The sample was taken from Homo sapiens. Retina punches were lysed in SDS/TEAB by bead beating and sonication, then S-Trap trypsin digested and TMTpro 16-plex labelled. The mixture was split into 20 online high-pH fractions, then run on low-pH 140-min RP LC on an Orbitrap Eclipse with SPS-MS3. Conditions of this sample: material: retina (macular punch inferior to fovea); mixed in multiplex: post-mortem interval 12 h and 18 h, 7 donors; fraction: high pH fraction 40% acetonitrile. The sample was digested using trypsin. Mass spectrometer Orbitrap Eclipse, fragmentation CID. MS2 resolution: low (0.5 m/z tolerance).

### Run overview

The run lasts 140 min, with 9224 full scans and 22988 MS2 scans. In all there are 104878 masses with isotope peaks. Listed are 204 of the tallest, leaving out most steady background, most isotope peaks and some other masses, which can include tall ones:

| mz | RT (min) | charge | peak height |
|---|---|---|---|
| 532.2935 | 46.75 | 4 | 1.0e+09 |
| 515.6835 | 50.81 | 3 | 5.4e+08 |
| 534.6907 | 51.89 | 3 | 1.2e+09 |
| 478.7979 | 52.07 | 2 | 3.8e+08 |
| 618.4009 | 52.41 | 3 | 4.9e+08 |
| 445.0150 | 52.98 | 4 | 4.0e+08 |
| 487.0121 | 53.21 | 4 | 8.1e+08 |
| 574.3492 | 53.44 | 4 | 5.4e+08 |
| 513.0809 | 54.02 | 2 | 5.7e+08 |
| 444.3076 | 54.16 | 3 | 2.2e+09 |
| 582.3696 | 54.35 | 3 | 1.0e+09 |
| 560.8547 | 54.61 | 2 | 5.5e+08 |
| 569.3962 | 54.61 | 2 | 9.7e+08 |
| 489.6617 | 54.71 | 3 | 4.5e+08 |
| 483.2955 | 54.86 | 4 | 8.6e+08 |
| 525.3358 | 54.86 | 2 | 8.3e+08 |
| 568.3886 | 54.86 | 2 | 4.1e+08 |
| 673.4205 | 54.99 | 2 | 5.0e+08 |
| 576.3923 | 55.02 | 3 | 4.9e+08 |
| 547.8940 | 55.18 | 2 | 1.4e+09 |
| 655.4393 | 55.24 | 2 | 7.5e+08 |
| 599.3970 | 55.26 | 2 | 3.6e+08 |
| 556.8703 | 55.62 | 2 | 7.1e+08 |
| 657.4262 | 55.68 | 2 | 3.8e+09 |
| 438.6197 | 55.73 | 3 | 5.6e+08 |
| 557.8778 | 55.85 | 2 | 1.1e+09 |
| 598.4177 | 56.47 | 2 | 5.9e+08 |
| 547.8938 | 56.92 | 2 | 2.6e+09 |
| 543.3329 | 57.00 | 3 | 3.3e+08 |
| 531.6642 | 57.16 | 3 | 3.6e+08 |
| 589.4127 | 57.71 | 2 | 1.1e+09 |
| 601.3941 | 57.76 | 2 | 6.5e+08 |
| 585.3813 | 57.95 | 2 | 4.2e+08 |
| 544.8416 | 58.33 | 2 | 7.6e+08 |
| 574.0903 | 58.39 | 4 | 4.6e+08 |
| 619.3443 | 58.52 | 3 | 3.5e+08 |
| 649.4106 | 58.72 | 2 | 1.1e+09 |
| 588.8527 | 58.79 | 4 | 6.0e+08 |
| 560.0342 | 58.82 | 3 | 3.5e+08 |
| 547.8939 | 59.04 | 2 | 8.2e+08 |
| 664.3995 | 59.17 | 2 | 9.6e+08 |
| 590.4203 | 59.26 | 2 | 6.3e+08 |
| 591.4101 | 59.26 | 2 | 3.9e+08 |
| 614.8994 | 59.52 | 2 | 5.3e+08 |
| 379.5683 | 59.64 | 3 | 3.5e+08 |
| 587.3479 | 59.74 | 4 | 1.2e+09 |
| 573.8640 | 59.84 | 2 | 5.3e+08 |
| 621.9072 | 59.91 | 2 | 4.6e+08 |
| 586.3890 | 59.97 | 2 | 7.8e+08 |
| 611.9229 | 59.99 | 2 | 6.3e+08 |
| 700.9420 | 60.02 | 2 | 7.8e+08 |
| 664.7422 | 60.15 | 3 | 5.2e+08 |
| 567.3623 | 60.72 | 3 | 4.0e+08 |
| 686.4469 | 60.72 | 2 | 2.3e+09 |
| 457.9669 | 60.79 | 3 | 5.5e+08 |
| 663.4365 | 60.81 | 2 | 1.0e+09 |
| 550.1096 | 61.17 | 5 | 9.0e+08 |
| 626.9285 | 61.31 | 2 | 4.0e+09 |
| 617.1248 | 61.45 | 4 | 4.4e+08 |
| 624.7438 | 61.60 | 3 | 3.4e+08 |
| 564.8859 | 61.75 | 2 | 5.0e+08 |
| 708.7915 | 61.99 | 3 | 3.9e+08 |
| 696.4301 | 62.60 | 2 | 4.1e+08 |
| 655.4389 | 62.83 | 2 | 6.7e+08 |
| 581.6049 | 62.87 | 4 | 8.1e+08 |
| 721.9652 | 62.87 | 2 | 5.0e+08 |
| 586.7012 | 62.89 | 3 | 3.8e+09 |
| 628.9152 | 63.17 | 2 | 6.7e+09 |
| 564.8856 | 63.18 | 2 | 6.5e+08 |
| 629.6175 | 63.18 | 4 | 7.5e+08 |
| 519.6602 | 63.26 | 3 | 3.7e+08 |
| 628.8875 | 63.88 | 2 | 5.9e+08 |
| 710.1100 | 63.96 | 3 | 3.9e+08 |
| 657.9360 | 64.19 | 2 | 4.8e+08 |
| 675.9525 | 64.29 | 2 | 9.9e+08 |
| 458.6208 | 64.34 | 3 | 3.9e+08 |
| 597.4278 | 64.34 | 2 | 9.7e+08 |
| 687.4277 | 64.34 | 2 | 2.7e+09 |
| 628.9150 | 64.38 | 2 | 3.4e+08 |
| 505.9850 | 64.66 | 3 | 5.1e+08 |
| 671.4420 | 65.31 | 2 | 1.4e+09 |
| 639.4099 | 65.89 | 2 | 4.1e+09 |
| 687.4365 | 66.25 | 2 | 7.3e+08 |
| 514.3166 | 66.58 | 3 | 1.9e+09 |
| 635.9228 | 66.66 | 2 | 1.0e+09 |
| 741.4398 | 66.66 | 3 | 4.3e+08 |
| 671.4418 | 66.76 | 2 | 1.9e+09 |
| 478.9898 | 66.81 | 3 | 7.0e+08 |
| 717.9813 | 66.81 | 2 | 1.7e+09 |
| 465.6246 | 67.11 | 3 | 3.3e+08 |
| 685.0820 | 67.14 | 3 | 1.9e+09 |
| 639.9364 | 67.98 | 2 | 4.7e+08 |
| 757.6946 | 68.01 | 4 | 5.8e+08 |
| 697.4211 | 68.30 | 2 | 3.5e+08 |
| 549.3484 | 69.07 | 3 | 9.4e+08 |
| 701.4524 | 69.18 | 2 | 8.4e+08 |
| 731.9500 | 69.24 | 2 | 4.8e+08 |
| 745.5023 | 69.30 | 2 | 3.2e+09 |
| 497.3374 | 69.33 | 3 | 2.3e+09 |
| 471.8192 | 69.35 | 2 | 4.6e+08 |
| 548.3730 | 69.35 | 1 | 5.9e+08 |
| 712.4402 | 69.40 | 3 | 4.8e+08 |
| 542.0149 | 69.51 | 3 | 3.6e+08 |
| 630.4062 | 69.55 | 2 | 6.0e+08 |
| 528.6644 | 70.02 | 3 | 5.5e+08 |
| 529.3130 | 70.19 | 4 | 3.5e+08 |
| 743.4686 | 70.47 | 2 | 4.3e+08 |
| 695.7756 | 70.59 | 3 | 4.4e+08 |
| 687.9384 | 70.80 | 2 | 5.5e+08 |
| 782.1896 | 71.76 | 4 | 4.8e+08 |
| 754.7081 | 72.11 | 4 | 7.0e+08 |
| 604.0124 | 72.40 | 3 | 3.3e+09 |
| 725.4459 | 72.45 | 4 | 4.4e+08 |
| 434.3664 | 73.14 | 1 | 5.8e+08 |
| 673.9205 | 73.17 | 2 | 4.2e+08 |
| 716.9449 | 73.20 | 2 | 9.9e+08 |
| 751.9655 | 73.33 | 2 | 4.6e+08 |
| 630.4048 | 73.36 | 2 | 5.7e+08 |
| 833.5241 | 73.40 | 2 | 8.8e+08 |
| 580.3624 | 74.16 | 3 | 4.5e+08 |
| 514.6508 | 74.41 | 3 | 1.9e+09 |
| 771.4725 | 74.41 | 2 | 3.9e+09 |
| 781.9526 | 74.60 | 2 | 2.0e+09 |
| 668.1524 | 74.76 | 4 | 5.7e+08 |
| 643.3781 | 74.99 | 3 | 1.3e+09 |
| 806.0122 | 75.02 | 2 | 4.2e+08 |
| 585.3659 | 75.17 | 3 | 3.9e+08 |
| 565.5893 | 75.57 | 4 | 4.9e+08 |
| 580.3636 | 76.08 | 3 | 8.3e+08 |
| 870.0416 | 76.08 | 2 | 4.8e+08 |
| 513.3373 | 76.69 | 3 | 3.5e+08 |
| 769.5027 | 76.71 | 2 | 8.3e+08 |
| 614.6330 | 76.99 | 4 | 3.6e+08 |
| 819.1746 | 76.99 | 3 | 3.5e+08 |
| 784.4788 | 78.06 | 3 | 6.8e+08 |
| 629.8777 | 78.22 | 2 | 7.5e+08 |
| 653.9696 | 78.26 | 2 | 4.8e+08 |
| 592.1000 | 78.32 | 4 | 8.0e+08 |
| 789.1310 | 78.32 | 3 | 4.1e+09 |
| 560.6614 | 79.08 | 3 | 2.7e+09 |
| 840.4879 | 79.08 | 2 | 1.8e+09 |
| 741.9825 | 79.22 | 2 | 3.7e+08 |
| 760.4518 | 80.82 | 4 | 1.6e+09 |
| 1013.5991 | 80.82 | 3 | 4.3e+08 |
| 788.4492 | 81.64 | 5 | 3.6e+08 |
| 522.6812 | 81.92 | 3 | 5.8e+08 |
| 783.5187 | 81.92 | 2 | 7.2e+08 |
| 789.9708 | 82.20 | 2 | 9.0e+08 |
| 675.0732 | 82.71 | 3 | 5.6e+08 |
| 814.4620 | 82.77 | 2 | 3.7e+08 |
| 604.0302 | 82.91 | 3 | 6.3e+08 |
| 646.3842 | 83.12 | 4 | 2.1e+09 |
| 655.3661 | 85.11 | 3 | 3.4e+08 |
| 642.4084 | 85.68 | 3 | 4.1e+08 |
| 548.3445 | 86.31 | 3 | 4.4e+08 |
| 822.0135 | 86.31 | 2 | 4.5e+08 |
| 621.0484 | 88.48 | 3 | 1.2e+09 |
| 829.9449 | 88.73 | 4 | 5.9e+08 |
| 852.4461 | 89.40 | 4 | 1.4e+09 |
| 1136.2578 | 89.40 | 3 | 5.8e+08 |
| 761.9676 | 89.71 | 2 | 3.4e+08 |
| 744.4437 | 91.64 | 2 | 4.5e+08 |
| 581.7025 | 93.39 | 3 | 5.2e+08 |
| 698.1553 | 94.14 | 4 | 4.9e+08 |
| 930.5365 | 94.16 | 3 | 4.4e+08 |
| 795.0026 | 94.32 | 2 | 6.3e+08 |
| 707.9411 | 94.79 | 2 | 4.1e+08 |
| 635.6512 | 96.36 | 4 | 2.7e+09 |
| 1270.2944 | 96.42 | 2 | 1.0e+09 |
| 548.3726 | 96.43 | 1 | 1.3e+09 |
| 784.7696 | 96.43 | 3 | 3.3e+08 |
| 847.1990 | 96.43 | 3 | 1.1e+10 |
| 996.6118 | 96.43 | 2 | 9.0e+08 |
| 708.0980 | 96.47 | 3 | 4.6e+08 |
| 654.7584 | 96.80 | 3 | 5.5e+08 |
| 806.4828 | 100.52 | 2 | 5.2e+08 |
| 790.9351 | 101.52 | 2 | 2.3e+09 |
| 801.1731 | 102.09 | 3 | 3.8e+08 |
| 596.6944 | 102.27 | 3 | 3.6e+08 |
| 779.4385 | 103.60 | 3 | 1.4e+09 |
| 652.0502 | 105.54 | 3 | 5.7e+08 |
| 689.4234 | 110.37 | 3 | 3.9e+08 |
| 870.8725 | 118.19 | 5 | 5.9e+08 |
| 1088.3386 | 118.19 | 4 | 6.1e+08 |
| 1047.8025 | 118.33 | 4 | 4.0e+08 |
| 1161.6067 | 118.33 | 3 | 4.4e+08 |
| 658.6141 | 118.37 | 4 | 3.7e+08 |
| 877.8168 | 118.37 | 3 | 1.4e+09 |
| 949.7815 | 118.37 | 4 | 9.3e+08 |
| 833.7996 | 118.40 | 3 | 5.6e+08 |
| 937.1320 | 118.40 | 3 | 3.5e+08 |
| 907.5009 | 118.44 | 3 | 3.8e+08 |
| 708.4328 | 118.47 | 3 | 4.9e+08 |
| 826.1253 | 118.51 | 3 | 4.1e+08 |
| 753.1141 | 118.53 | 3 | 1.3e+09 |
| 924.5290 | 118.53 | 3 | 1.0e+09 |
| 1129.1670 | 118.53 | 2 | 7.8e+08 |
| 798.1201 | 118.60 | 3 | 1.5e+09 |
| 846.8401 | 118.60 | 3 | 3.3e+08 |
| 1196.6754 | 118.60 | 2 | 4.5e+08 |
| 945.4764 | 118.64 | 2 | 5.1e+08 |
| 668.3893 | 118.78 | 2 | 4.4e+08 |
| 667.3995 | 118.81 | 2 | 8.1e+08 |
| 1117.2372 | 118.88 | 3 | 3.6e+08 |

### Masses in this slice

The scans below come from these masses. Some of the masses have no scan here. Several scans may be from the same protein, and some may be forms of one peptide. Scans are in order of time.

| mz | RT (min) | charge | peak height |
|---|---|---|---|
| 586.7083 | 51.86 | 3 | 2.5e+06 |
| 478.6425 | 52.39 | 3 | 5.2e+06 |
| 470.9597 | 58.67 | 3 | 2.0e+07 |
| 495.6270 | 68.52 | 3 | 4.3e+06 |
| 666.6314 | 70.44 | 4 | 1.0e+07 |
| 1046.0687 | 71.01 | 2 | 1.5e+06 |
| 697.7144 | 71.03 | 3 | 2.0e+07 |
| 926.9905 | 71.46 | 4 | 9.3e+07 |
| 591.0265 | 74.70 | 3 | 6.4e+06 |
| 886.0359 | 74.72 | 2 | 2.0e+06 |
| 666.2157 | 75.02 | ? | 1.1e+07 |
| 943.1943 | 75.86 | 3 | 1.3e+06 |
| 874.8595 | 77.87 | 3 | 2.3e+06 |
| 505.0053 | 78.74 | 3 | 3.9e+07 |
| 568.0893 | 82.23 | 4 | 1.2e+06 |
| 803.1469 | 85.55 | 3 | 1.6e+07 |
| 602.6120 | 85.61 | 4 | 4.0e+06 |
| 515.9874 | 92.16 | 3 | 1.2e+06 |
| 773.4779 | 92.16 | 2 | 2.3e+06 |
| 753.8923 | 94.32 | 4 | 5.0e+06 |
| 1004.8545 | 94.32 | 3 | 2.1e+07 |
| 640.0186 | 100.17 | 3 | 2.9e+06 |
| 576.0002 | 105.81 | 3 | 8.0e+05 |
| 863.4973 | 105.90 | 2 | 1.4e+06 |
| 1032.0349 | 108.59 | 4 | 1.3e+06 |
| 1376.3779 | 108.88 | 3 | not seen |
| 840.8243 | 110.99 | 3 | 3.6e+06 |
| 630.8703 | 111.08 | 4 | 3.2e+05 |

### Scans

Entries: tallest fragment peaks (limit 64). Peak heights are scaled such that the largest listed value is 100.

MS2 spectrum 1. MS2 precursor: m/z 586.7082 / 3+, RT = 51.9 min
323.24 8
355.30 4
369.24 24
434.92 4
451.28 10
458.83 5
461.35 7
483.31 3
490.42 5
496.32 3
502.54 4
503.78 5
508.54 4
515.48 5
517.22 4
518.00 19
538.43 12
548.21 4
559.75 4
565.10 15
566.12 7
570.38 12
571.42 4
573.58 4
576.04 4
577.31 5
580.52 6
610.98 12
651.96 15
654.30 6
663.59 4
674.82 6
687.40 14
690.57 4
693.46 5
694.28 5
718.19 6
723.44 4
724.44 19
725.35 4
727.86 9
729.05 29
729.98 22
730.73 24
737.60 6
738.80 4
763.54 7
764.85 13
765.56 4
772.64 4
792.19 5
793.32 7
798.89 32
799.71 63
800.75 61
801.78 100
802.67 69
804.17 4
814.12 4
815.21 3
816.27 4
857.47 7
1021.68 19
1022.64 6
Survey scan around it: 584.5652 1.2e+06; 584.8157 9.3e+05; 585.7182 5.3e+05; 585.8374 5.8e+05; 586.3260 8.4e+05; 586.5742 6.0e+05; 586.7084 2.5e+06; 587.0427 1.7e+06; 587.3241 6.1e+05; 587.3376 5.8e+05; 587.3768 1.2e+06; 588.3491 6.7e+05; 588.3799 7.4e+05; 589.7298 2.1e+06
Identified fragments:
451.28 y1+ +K[TMTpro]
538.43 y2+ +S
724.44 y3+ +W
1021.68 y6+ +PSI
737.60 b1+ +[TMTpro]-K[TMTpro]
369.24 b1++
518.00 b4++ +PSI
610.98 b5++ +W
725.35 y3+ iso1
1022.64 y6+ iso1
Candidate peptides:
- [TMTpro]-K[TMTpro]PSIWSK[TMTpro]	90%
From: Coiled-coil domain-containing protein 174 (CCDC174, Q6PII3)

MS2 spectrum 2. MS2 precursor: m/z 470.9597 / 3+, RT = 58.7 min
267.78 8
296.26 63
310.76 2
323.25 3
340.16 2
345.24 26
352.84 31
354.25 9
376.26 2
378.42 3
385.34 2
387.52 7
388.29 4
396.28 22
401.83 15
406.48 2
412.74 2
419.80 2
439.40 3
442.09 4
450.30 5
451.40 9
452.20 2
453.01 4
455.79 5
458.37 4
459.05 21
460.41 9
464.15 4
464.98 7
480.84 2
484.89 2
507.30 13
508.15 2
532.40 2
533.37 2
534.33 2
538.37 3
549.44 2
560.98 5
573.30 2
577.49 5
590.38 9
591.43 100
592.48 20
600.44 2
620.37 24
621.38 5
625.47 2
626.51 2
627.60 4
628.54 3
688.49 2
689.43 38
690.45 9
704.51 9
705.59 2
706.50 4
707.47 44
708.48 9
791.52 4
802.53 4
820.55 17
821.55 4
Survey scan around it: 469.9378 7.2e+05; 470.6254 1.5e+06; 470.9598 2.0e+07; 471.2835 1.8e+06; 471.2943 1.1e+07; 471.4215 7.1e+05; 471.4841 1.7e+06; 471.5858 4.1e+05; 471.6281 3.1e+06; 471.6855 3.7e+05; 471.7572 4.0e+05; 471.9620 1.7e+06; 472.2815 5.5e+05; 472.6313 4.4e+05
Identified fragments: no assignments
Candidate peptides: none found

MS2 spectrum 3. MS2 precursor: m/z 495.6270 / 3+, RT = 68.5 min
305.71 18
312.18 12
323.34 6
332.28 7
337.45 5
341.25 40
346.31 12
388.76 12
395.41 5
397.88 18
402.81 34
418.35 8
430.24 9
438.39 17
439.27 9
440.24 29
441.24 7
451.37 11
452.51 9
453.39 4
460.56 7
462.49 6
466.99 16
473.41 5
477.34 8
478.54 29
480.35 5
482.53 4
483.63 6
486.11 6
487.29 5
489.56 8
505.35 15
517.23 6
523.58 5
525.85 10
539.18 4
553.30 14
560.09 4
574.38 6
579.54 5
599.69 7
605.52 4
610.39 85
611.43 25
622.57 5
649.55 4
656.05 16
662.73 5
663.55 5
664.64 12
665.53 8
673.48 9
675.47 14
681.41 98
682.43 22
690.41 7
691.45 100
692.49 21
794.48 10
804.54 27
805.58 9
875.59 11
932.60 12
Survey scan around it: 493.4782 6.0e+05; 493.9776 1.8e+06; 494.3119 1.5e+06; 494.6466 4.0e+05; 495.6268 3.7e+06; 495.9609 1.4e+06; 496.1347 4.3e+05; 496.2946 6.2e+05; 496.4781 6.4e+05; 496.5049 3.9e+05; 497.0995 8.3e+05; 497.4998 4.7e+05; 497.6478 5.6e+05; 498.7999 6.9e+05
Identified fragments:
312.18 y2+ +HR
440.24 y3+ +Q
553.30 y4+ +L
610.39 y5+ +G
305.71 y5++
681.41 y6+ +A
341.25 y6++
794.48 y7+ +L
397.88 y7++
418.35 b1+ +[TMTpro]-L
505.35 b2+ +S
691.45 b3+ +W
804.54 b4+ +L
402.81 b4++
875.59 b5+ +A
438.39 b5++
932.60 b6+ +G
466.99 b6++
656.05 b9++ +LQH
673.48 b3-H2O+
477.34 a2+
441.24 y3+ iso1
611.43 y5+ iso1
682.43 y6+ iso1
692.49 b3+ iso1
805.58 b4+ iso1
Candidate peptides:
- [TMTpro]-LSWLAGLQHR	99%
From: GH3 domain-containing protein (GHDC, Q8N2G8)

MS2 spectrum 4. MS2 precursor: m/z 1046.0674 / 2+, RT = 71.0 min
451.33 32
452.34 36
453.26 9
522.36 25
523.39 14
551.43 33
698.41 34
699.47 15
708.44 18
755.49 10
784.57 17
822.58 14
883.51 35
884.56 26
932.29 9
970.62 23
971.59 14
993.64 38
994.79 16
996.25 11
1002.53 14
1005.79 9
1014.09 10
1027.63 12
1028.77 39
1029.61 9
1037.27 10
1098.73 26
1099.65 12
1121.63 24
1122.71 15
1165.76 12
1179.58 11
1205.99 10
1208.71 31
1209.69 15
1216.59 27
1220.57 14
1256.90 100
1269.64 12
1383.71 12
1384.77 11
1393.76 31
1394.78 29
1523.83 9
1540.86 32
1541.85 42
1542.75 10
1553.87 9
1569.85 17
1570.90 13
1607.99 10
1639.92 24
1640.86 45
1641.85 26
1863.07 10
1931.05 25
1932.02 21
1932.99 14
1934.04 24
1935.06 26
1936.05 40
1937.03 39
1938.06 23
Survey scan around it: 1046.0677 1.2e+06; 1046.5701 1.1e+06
Identified fragments:
451.33 y1+ +K[TMTpro]
522.36 y2+ +A
708.44 y3+ +W
822.58 y4+ +N
993.64 y6+ +GN
1121.63 y8+ +GA
1208.71 y9+ +S
1393.76 y11+ +GQ
1540.86 y12+ +F
1639.92 y13+ +V
452.34 b1+ +[TMTpro]-F
551.43 b2+ +V
698.41 b3+ +F
755.49 b4+ +G
883.51 b5+ +Q
970.62 b6+ +S
1027.63 b7+ +G
1098.73 b8+ +A
1269.64 b10+ +GN
1383.71 b11+ +N
1569.85 b12+ +W
1640.86 b13+ +A
1523.83 y12-NH3+
1037.27 parent-H2O++
453.26 b1+ iso1
699.47 b3+ iso1
971.59 b6+ iso1
994.79 y6+ iso1
1099.65 b8+ iso1
1122.71 y8+ iso1
1209.69 y9+ iso1
1384.77 b11+ iso1
1394.78 y11+ iso1
1570.90 b12+ iso1
1641.85 b13+ iso1
Candidate peptides:
- [TMTpro]-FVFGQSGAGNNWAK[TMTpro]	99%
From: Tubulin beta-4B chain (TUBB4B, P68371) (or a close relative)

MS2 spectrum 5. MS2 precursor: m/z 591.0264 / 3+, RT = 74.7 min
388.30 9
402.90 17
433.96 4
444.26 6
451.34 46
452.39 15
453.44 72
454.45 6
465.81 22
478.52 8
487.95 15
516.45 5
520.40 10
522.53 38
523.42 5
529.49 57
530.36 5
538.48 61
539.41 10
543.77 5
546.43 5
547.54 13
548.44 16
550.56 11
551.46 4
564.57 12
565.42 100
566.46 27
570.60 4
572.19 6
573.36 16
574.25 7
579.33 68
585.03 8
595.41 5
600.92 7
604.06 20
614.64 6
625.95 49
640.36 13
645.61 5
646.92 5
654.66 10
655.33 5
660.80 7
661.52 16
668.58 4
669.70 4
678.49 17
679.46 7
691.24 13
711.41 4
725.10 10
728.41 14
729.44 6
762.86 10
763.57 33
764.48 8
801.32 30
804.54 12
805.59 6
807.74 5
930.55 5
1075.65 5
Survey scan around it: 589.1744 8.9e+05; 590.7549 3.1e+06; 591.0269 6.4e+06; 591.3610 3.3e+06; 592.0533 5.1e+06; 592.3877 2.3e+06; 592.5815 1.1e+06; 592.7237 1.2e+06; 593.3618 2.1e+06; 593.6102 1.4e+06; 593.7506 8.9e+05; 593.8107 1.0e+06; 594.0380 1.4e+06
Identified fragments:
451.34 y1+ +K[TMTpro]
565.42 y2+ +N
678.49 y3+ +L
433.96 y5++ +ST
804.54 b5+
402.90 b5++
453.44 b6++ +T
547.54 b8++ +ST
604.06 b9++ +L
548.44 y2-NH3+
444.26 b6-H2O++
487.95 b7-H2O++
1075.65 b8-H2O+
538.48 b8-H2O++
452.39 y1+ iso1
566.46 y2+ iso1
679.46 y3+ iso1
805.59 b5+ iso1
Candidate peptides:
- [TMTpro]-AMLALTSTLNK[TMTpro]	95%
From: Protein OS-9 (OS9, Q13438)

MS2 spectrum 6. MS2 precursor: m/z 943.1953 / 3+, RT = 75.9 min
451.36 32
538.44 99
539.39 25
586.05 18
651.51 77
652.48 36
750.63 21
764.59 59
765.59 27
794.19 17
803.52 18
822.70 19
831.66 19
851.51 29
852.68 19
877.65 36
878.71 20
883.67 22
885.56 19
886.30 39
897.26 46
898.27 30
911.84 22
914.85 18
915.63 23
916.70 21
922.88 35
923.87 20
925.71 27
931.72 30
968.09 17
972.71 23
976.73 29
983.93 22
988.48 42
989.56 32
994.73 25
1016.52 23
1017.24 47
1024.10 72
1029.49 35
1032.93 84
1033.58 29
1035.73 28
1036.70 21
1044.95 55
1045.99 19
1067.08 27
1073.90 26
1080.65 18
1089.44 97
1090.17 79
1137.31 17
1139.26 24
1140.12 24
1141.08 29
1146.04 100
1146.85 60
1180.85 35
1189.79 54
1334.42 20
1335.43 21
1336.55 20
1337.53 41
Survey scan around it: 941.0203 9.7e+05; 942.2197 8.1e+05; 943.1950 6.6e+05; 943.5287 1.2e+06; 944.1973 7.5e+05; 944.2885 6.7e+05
Identified fragments:
451.36 y1+ +K[TMTpro]
538.44 y2+ +S
651.51 y3+ +I
764.59 y4+ +L
877.65 y5+ +L
1035.73 y7+ +GT
851.51 b5+
831.66 b15++
897.26 b16++ +M
925.71 b17++ +G
1032.93 b19++ +TL
1089.44 b20++ +L
1146.04 b21++ +I
794.19 b14-H2O++
750.63 b13-H2O++ or b4+
539.39 y2+ iso1
652.48 y3+ iso1
765.59 y4+ iso1
852.68 b5+ iso1
878.71 y5+ iso1
1036.70 y7+ iso1
Candidate peptides:
- [TMTpro]-GFQLTHSLGGGTGSGMGTLLISK[TMTpro]	50%
- [TMTpro]-GFQLTHSLGGGTGSGMGTLLLSK[TMTpro]	50%
The sequence fits with Ile and with Leu.
From: Tubulin beta-4B chain (TUBB4B, P68371) (or a close relative)

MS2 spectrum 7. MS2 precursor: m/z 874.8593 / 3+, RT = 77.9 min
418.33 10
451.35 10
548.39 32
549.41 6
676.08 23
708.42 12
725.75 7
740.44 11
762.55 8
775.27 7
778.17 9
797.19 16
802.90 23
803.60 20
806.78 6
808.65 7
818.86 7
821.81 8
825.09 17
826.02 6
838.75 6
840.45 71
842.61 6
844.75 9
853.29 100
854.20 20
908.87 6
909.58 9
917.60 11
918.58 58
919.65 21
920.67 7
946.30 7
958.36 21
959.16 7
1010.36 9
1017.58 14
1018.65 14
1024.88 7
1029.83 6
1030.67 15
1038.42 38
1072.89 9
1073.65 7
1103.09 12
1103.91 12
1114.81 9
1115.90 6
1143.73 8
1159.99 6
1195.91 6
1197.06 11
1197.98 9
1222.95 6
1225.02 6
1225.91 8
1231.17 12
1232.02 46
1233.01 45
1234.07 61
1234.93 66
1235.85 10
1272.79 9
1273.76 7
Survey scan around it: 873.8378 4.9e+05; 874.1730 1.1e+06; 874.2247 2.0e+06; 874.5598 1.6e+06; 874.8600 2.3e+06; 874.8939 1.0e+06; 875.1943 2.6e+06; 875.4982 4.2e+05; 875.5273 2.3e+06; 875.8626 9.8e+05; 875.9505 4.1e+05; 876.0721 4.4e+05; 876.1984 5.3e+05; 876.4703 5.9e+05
Identified fragments:
451.35 y1+ +K[TMTpro]
548.39 y2+ +P
708.42 y3+ +C[Carbamidomethyl]
918.58 y5+ +PL
676.08 y6++ +K[TMTpro]
740.44 y7++ +E
797.19 y8++ +L
946.30 y11++ +NAL
1010.36 y12++ +Q
1103.09 y13++ +W
418.33 b1+ +[TMTpro]-L
917.60 b5+
1030.67 b6+ +L
1143.73 b7+ +L
1272.79 b8+ +E
853.29 b9++ +K[TMTpro]
958.36 b11++ +PL
1038.42 b12++ +C[Carbamidomethyl]
803.60 y4-H2O+
549.41 y2+ iso1
919.65 y5+ iso1
1273.76 b8+ iso1
Candidate peptides:
- [TMTpro]-LWQNALLEK[TMTpro]PLC[Carbamidomethyl]PK[TMTpro]	99%
From: Protein Aster-B (GRAMD1B, Q3KR37)

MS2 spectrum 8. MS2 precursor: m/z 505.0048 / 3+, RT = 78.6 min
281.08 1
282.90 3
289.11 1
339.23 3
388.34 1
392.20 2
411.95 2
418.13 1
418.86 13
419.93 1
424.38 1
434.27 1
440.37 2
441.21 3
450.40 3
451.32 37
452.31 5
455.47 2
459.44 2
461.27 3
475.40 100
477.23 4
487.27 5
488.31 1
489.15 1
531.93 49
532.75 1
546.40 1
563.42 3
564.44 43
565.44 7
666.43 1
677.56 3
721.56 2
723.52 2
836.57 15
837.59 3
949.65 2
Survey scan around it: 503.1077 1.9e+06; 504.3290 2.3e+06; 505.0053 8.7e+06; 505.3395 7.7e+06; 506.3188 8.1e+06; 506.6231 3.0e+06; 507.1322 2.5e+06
Identified fragments:
451.32 y1+ +K[TMTpro]
564.44 y2+ +I
282.90 y2++
677.56 y3+ +L
339.23 y3++
565.44 b2+ +[TMTpro]-LF
723.52 b4+ +AS
836.57 b5+ +L
418.86 b5++
949.65 b6+ +L
531.93 b7++ +I
452.31 y1+ iso1
837.59 b5+ iso1
Candidate peptides:
- [TMTpro]-LFASLLIK[TMTpro]	60%
- [TMTpro]-YVVGLIIK[TMTpro]	30%
Different peptides fit this precursor.
From: Brefeldin A-inhibited guanine nucleotide-exchange protein 2 (ARFGEF2, Q9Y6D5) (or a close relative), if the peptide is right

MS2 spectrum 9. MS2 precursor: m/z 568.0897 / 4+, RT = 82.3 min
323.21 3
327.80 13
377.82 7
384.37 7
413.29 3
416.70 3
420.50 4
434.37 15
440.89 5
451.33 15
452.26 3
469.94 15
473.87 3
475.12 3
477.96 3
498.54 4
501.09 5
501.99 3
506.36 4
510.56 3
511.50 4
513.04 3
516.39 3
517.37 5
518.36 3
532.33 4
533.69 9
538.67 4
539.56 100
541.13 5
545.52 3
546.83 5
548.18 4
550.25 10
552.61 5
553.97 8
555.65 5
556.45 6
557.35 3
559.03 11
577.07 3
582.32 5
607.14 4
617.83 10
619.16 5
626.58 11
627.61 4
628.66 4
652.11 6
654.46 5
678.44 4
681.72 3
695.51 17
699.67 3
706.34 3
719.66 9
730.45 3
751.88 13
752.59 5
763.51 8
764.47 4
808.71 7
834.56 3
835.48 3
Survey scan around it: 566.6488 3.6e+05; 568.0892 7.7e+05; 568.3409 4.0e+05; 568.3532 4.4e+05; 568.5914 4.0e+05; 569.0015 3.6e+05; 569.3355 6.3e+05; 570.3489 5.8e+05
Identified fragments:
451.33 y1+ +K[TMTpro]
582.32 y2+ +M
695.51 y10++
751.88 y11++ +L
539.56 y12+++ +I
517.37 b2+ +[TMTpro]-IV
654.46 b3+ +H
327.80 b3++
434.37 y1-NH3+
626.58 b9++ or a3+
719.66 b11++ or y3+
452.26 y1+ iso1
Candidate peptides:
- [TMTpro]-IVHILSNAVGEIHMK[TMTpro]	99%
From: Amyloid-beta A4 precursor protein-binding family A member 1 (APBA1, Q02410)

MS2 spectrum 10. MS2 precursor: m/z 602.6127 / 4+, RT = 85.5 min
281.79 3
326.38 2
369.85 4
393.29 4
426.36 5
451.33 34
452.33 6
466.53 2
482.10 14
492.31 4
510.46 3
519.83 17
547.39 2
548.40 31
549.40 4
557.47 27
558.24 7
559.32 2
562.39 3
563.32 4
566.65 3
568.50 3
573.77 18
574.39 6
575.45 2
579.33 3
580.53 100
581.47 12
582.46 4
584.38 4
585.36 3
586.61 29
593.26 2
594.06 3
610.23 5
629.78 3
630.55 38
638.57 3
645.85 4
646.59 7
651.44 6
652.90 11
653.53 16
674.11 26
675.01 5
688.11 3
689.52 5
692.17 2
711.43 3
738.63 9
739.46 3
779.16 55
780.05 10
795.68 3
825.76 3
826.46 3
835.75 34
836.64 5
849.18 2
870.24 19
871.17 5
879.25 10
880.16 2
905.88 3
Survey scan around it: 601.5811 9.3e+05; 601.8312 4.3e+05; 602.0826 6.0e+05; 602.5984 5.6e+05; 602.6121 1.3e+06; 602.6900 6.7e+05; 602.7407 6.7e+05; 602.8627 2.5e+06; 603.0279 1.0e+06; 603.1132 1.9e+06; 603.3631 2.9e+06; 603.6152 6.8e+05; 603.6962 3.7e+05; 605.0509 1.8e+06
Identified fragments:
451.33 y1+ +K[TMTpro]
580.53 y2+ +E
651.44 y3+ +A
738.63 y4+ +S
674.11 b9++
779.16 b11++ +PI
835.75 b12++ +I
879.25 b13++ +S
870.24 b13-H2O++
452.33 y1+ iso1
581.47 y2+ iso1
739.46 y4+ iso1
Candidate peptides:
- [TMTpro]-IHFPLVTYAPIISAEK[TMTpro]	90%
From: Tubulin alpha-8 chain (TUBA8, Q9NY65)

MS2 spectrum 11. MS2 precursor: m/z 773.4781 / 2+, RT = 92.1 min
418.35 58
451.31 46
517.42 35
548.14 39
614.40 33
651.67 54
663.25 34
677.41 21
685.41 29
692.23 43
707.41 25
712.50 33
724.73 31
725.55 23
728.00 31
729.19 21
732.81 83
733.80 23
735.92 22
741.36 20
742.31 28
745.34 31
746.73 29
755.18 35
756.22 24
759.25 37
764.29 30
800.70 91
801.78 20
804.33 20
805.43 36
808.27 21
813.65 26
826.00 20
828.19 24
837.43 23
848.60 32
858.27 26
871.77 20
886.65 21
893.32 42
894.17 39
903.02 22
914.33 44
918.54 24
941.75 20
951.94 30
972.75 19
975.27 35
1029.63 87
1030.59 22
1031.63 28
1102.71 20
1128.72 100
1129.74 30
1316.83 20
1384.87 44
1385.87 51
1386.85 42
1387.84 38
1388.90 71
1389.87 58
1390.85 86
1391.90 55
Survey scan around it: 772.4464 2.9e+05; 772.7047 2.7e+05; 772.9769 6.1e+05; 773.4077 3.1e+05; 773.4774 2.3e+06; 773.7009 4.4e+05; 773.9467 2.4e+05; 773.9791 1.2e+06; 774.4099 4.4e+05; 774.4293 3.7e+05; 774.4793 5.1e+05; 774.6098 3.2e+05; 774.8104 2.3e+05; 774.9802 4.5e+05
Identified fragments:
972.75 y9+
1029.63 y10+ +G
1128.72 y11+ +V
418.35 b1+ +[TMTpro]-L
517.42 b2+ +V
805.43 b5+ +GC[Carbamidomethyl]A
918.54 b6+ +L
1031.63 b7+ +L
1102.71 b8+ +A
764.29 parent-H2O++
1030.59 y10+ iso1
1129.74 y11+ iso1
Candidate peptides:
- [TMTpro]-LVGC[Carbamidomethyl]ALLALGVR	99%
From: Guided entry of tail-anchored proteins factor CAMLG (CAMLG, P49069)

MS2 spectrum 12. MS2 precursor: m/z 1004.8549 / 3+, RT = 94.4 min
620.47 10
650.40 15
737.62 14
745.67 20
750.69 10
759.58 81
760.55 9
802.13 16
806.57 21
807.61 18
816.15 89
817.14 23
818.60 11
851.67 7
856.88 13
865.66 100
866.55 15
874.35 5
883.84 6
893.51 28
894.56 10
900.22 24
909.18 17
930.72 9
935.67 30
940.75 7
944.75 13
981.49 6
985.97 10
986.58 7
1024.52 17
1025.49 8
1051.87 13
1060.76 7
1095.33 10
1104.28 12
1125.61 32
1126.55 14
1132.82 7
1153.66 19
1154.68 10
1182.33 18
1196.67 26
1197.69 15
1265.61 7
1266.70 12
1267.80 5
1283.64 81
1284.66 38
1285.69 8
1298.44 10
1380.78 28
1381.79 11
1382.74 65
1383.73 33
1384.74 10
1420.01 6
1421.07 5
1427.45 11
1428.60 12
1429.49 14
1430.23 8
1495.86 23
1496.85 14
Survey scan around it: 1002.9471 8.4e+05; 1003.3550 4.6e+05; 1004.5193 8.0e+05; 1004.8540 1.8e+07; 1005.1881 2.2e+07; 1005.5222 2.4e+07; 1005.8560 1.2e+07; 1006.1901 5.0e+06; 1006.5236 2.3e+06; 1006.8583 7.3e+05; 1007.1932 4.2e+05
Identified fragments:
650.40 y5+
806.57 y7+ +GV
893.51 y8+ +S
1024.52 y9+ +M
1125.61 y10+ +T
1196.67 y11+ +A
1283.64 y12+ +S
1382.74 y13+ +V
1495.86 y14+ +L
930.72 y17++ +LNH
1298.44 y24++
620.47 b3+ +[TMTpro]-LTT
818.60 b5+ +PT
981.49 b6+ +Y
1153.66 b8+ +GD
1266.70 b9+ +L
1380.78 b10+ +N
759.58 b11++ +H
816.15 b12++ +L
865.66 b13++ +V
909.18 b14++ +S
944.75 b15++ +A
1060.76 b17++ +TM
1104.28 b18++ +S
1132.82 b19++ +G
1182.33 b20++ +V
1420.01 b24++
1265.61 y12-H2O+
900.22 b14-H2O++
935.67 b15-H2O++
1095.33 b18-H2O++
894.56 y8+ iso1
1025.49 y9+ iso1
1126.55 y10+ iso1
1154.68 b8+ iso1
1197.69 y11+ iso1
1267.80 b9+ iso1
1284.66 y12+ iso1
1381.79 b10+ iso1
1383.73 y13+ iso1
1496.85 y14+ iso1
Candidate peptides:
- [TMTpro]-LTTPTYGDLNHLVSATMSGVTTC[Carbamidomethyl]LR	99%
From: Tubulin beta-4B chain (TUBB4B, P68371) (or a close relative)

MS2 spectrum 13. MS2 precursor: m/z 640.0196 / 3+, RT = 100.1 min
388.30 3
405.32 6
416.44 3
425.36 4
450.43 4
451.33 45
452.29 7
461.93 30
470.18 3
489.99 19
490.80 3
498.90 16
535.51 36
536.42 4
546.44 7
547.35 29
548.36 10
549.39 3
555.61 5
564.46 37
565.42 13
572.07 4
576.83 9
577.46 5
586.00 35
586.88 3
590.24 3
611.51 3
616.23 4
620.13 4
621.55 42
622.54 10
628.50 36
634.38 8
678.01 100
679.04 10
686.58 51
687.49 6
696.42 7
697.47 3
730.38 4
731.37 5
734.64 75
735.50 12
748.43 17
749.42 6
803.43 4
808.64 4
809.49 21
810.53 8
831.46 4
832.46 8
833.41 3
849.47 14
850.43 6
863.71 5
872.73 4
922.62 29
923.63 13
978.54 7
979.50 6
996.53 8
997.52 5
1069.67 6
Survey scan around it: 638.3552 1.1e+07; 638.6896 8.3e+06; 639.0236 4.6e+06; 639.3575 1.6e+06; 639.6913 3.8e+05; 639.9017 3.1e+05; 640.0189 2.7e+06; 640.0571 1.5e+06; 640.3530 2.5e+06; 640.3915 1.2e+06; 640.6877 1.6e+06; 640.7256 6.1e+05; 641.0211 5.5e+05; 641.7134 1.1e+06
Identified fragments:
450.43 y3+ +FQR
547.35 y4+ +P
634.38 y5+ +S
748.43 y6+ +N
849.47 y7+ +T
425.36 y7++
996.53 y8+ +F
498.90 y8++
696.42 b3+ +[TMTpro]-LYD
809.49 b4+ +L
922.62 b5+ +L
461.93 b5++
1069.67 b6+ +F
535.51 b6++
586.00 b7++ +T
686.58 b9++ +NS
730.38 y6-H2O+
831.46 y7-H2O+
832.46 y7-NH3+
978.54 y8-H2O+
489.99 y8-H2O++
576.83 b7-H2O++
548.36 y4+ iso1
697.47 b3+ iso1
749.42 y6+ iso1
810.53 b4+ iso1
833.41 y7-NH3+ iso1
850.43 y7+ iso1
923.63 b5+ iso1
997.52 y8+ iso1
Candidate peptides:
- [TMTpro]-LYDLLFTNSPFQR	99%
From: Protein Aster-B (GRAMD1B, Q3KR37)

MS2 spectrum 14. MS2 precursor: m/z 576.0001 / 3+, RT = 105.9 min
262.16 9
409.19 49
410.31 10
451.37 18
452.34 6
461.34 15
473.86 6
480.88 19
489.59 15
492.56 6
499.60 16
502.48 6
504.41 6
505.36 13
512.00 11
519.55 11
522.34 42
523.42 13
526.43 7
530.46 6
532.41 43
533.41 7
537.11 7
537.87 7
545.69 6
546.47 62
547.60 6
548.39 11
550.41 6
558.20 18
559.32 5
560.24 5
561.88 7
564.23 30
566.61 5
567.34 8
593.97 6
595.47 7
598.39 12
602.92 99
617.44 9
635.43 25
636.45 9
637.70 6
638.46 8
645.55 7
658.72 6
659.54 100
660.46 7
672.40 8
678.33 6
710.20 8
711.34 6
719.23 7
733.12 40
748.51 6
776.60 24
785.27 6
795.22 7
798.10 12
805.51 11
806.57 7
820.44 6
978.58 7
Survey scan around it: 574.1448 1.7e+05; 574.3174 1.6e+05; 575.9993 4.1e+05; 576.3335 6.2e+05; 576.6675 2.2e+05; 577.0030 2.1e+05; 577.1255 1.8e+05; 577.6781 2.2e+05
Identified fragments:
262.16 y2+ +SR
409.19 y3+ +F
522.34 y4+ +L
635.43 y5+ +L
748.51 y6+ +L
805.51 y7+ +G
820.44 b4+
461.34 b5++ +T
978.58 b6+ +G
489.59 b6++
546.47 b7++ +L
602.92 b8++ +L
659.54 b9++ +L
733.12 b10++ +F
776.60 b11++ +S
504.41 y4-H2O+
505.36 y4-NH3+
617.44 y5-H2O+
480.88 b6-H2O++
564.23 a2+
410.31 y3+ iso1
523.42 y4+ iso1
636.45 y5+ iso1
806.57 y7+ iso1
Candidate peptides:
- [TMTpro]-TWDLTGLLLFSR	99%
From: Contactin-associated protein 1 (CNTNAP1, P78357)

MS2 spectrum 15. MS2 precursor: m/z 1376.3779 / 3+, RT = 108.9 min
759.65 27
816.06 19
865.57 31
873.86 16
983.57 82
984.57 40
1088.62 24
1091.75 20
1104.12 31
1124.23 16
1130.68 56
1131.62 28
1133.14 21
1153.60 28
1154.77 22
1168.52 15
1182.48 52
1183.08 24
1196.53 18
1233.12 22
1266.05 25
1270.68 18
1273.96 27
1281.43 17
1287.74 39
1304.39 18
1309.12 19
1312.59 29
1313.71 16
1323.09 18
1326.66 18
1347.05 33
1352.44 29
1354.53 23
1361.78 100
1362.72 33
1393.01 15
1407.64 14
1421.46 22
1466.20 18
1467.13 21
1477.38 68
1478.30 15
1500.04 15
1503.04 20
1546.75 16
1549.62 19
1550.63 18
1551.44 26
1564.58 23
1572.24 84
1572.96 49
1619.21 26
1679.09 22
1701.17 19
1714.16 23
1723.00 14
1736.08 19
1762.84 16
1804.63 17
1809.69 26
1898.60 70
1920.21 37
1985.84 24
Identified fragments:
983.57 y9+
1130.68 y10+ +F
1304.39 y24++
1572.96 y29++
1153.60 b8+
1133.14 b19++
1182.48 b20++ +V
1233.12 b21++ +T
1572.24 b26++
1421.46 y26-H2O++
1124.23 b19-H2O++
984.57 y9+ iso1
1131.62 y10+ iso1
Candidate peptides:
- [TMTpro]-LTTPTYGDLN[Deamidated]HLVSATMSGVTTC[Carbamidomethyl]LRFPGQLNADLR as its M+2 isotope	45%
- [TMTpro]-LTTPTYGDLNHLVSATMSGVTTC[Carbamidomethyl]LRFPGQLN[Deamidated]ADLR as its M+2 isotope	25%
- [TMTpro]-LTTPTYGDLNHLVSATMSGVTTC[Carbamidomethyl]LRFPGQLNADLR as its M+3 isotope	10%
- [TMTpro]-LTTPTYGDLNHLVSATMSGVTTC[Carbamidomethyl]LRFPGQ[Deamidated]LNADLR as its M+2 isotope	10%
The 1 Da shift has two readings: isotope or deamidation.
From: Tubulin beta-4B chain (TUBB4B, P68371) (or a close relative)

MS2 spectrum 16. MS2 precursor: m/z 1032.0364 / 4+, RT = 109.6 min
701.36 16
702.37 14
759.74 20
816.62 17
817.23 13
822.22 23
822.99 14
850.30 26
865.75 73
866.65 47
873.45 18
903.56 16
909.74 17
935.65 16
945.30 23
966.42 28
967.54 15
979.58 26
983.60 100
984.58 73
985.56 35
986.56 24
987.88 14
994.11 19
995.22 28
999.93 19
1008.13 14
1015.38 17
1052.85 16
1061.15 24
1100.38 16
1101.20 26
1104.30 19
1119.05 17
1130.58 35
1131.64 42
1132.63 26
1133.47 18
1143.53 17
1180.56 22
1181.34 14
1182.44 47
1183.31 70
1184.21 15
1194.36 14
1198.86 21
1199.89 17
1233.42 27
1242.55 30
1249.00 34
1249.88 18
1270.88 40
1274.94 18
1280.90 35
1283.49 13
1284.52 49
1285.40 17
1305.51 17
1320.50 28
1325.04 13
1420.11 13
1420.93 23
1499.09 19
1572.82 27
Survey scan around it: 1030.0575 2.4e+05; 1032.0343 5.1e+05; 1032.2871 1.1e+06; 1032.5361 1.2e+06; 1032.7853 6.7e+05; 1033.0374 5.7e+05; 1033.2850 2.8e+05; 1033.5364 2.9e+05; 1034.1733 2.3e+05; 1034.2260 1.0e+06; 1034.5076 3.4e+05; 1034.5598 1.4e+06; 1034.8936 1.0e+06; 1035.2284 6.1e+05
Identified fragments:
701.36 y6+
983.60 y9+ +PGQ
1130.58 y10+ +F
1119.05 y20++
865.75 b13++
995.22 b16++ +SAT
1104.30 b18++ +MS
1182.44 b20++ +GV
1283.49 b22++ +TT
1420.11 b24++ +C[Carbamidomethyl]L
984.58 y9+ iso1
Candidate peptides:
- [TMTpro]-LTTPTYGDLNHLVSATMSGVTTC[Carbamidomethyl]LRFPGQLNADLR as its M+1 isotope	55%
- [TMTpro]-LTTPTYGDLN[Deamidated]HLVSATMSGVTTC[Carbamidomethyl]LRFPGQLNADLR	25%
The 1 Da shift has two readings: isotope or deamidation.
From: Tubulin beta-4B chain (TUBB4B, P68371) (or a close relative), if the peptide is right

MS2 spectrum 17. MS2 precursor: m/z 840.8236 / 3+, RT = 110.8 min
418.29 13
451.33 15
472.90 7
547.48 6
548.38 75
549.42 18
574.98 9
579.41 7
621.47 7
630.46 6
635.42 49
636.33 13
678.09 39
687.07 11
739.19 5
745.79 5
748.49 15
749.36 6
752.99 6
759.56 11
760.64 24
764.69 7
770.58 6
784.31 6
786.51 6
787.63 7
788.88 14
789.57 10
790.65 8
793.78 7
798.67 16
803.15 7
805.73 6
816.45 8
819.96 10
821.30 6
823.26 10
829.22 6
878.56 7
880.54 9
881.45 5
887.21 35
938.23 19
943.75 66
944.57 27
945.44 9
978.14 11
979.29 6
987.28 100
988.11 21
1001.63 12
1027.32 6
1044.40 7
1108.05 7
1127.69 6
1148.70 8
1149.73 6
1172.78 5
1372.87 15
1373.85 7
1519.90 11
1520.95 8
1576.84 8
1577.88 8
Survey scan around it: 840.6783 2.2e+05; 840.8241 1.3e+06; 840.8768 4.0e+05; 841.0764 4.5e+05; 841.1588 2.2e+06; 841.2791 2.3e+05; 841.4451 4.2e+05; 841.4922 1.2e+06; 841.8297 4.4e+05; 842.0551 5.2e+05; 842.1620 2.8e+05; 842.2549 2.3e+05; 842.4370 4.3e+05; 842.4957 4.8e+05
Identified fragments:
451.33 y1+ +K[TMTpro]
548.38 y2+ +P
635.42 y3+ +S
748.49 y4+ +L
1001.63 y7+ +GPV
1148.70 y8+ +F
574.98 y8++
418.29 b1+ +[TMTpro]-L
1172.78 b8+
630.46 b9++ +S
1372.87 b10+ +I
687.07 b10++
1519.90 b11+ +F
760.64 b11++
887.21 b14++ +GPV
943.75 b15++ +L
987.28 b16++ +S
621.47 b9-H2O++
678.09 b10-H2O++
978.14 b16-H2O++
788.88 y12++ or b12++
944.57 y6+ or b6+
1576.84 b12+ or y12+
549.42 y2+ iso1
636.33 y3+ iso1
749.36 y4+ iso1
1149.73 y8+ iso1
1373.85 b10+ iso1
1520.95 b11+ iso1
Candidate peptides:
- [TMTpro]-LPSINDLDSIFGPVLSPK[TMTpro]	99%
From: SH3-containing GRB2-like protein 3-interacting protein 1 (SGIP1, Q9BQI5)

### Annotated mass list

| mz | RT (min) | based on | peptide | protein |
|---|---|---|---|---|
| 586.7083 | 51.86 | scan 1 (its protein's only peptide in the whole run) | [TMTpro]-K[TMTpro]PSIWSK[TMTpro] | CCDC174 (rests on one peptide) |
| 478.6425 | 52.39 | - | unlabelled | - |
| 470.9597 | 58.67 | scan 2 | unlabelled | - |
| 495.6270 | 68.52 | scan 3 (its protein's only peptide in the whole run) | [TMTpro]-LSWLAGLQHR | GHDC (rests on one peptide) |
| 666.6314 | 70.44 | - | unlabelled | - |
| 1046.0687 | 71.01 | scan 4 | [TMTpro]-FVFGQSGAGNNWAK[TMTpro] | TUBB4B (or a close relative) |
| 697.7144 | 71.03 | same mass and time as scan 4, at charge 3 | [TMTpro]-FVFGQSGAGNNWAK[TMTpro] | TUBB4B (or a close relative) |
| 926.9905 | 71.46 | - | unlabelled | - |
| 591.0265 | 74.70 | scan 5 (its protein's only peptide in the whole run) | [TMTpro]-AMLALTSTLNK[TMTpro] | OS9 (rests on one peptide) |
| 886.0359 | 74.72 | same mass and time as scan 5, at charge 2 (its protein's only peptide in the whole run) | [TMTpro]-AMLALTSTLNK[TMTpro] | OS9 (rests on one peptide) |
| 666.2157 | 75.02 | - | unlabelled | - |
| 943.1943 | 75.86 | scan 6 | [TMTpro]-GFQLTHSLGGGTGSGMGTLLISK[TMTpro] (I or L uncertain) | TUBB4B (or a close relative) |
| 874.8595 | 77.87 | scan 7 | [TMTpro]-LWQNALLEK[TMTpro]PLC[Carbamidomethyl]PK[TMTpro] | GRAMD1B |
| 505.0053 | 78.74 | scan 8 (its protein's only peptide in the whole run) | [TMTpro]-LFASLLIK[TMTpro] (uncertain) | ARFGEF2 (or a close relative), if the peptide is right (rests on one peptide) |
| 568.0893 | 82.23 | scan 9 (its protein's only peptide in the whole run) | [TMTpro]-IVHILSNAVGEIHMK[TMTpro] | APBA1 (rests on one peptide) |
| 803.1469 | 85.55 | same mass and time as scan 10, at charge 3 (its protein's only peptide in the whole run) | [TMTpro]-IHFPLVTYAPIISAEK[TMTpro] | TUBA8 (rests on one peptide) |
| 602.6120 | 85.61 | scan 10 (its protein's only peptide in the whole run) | [TMTpro]-IHFPLVTYAPIISAEK[TMTpro] | TUBA8 (rests on one peptide) |
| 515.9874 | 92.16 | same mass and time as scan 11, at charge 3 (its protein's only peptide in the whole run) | [TMTpro]-LVGC[Carbamidomethyl]ALLALGVR | CAMLG (rests on one peptide) |
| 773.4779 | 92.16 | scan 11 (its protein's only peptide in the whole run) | [TMTpro]-LVGC[Carbamidomethyl]ALLALGVR | CAMLG (rests on one peptide) |
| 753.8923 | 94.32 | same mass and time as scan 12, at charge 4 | [TMTpro]-LTTPTYGDLNHLVSATMSGVTTC[Carbamidomethyl]LR | TUBB4B (or a close relative) |
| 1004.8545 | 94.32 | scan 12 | [TMTpro]-LTTPTYGDLNHLVSATMSGVTTC[Carbamidomethyl]LR | TUBB4B (or a close relative) |
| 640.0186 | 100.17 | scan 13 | [TMTpro]-LYDLLFTNSPFQR | GRAMD1B |
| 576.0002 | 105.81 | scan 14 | [TMTpro]-TWDLTGLLLFSR | CNTNAP1 |
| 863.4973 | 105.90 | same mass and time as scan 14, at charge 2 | [TMTpro]-TWDLTGLLLFSR | CNTNAP1 |
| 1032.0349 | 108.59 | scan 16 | [TMTpro]-LTTPTYGDLNHLVSATMSGVTTC[Carbamidomethyl]LRFPGQLNADLR as its M+1 isotope (uncertain) | TUBB4B (or a close relative), if the peptide is right |
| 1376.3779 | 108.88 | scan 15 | [TMTpro]-LTTPTYGDLN[Deamidated]HLVSATMSGVTTC[Carbamidomethyl]LRFPGQLNADLR as its M+2 isotope (uncertain) | TUBB4B (or a close relative) |
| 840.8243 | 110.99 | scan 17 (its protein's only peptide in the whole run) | [TMTpro]-LPSINDLDSIFGPVLSPK[TMTpro] | SGIP1 (rests on one peptide) |
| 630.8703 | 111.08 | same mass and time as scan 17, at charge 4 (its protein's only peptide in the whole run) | [TMTpro]-LPSINDLDSIFGPVLSPK[TMTpro] | SGIP1 (rests on one peptide) |

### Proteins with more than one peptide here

- Scans 4, 6, 12 and 15: 4 peptides of Tubulin beta-4B chain (TUBB4B, P68371). These scans cover residues 90-103, 132-154 and 217-251 of its 445 residues. Each could also come from a close relative. Scan 16 may belong here too.
- Scans 7 and 13: 2 peptides of Protein Aster-B (GRAMD1B, Q3KR37). These scans cover residues 199-212 and 388-400 of its 738 residues.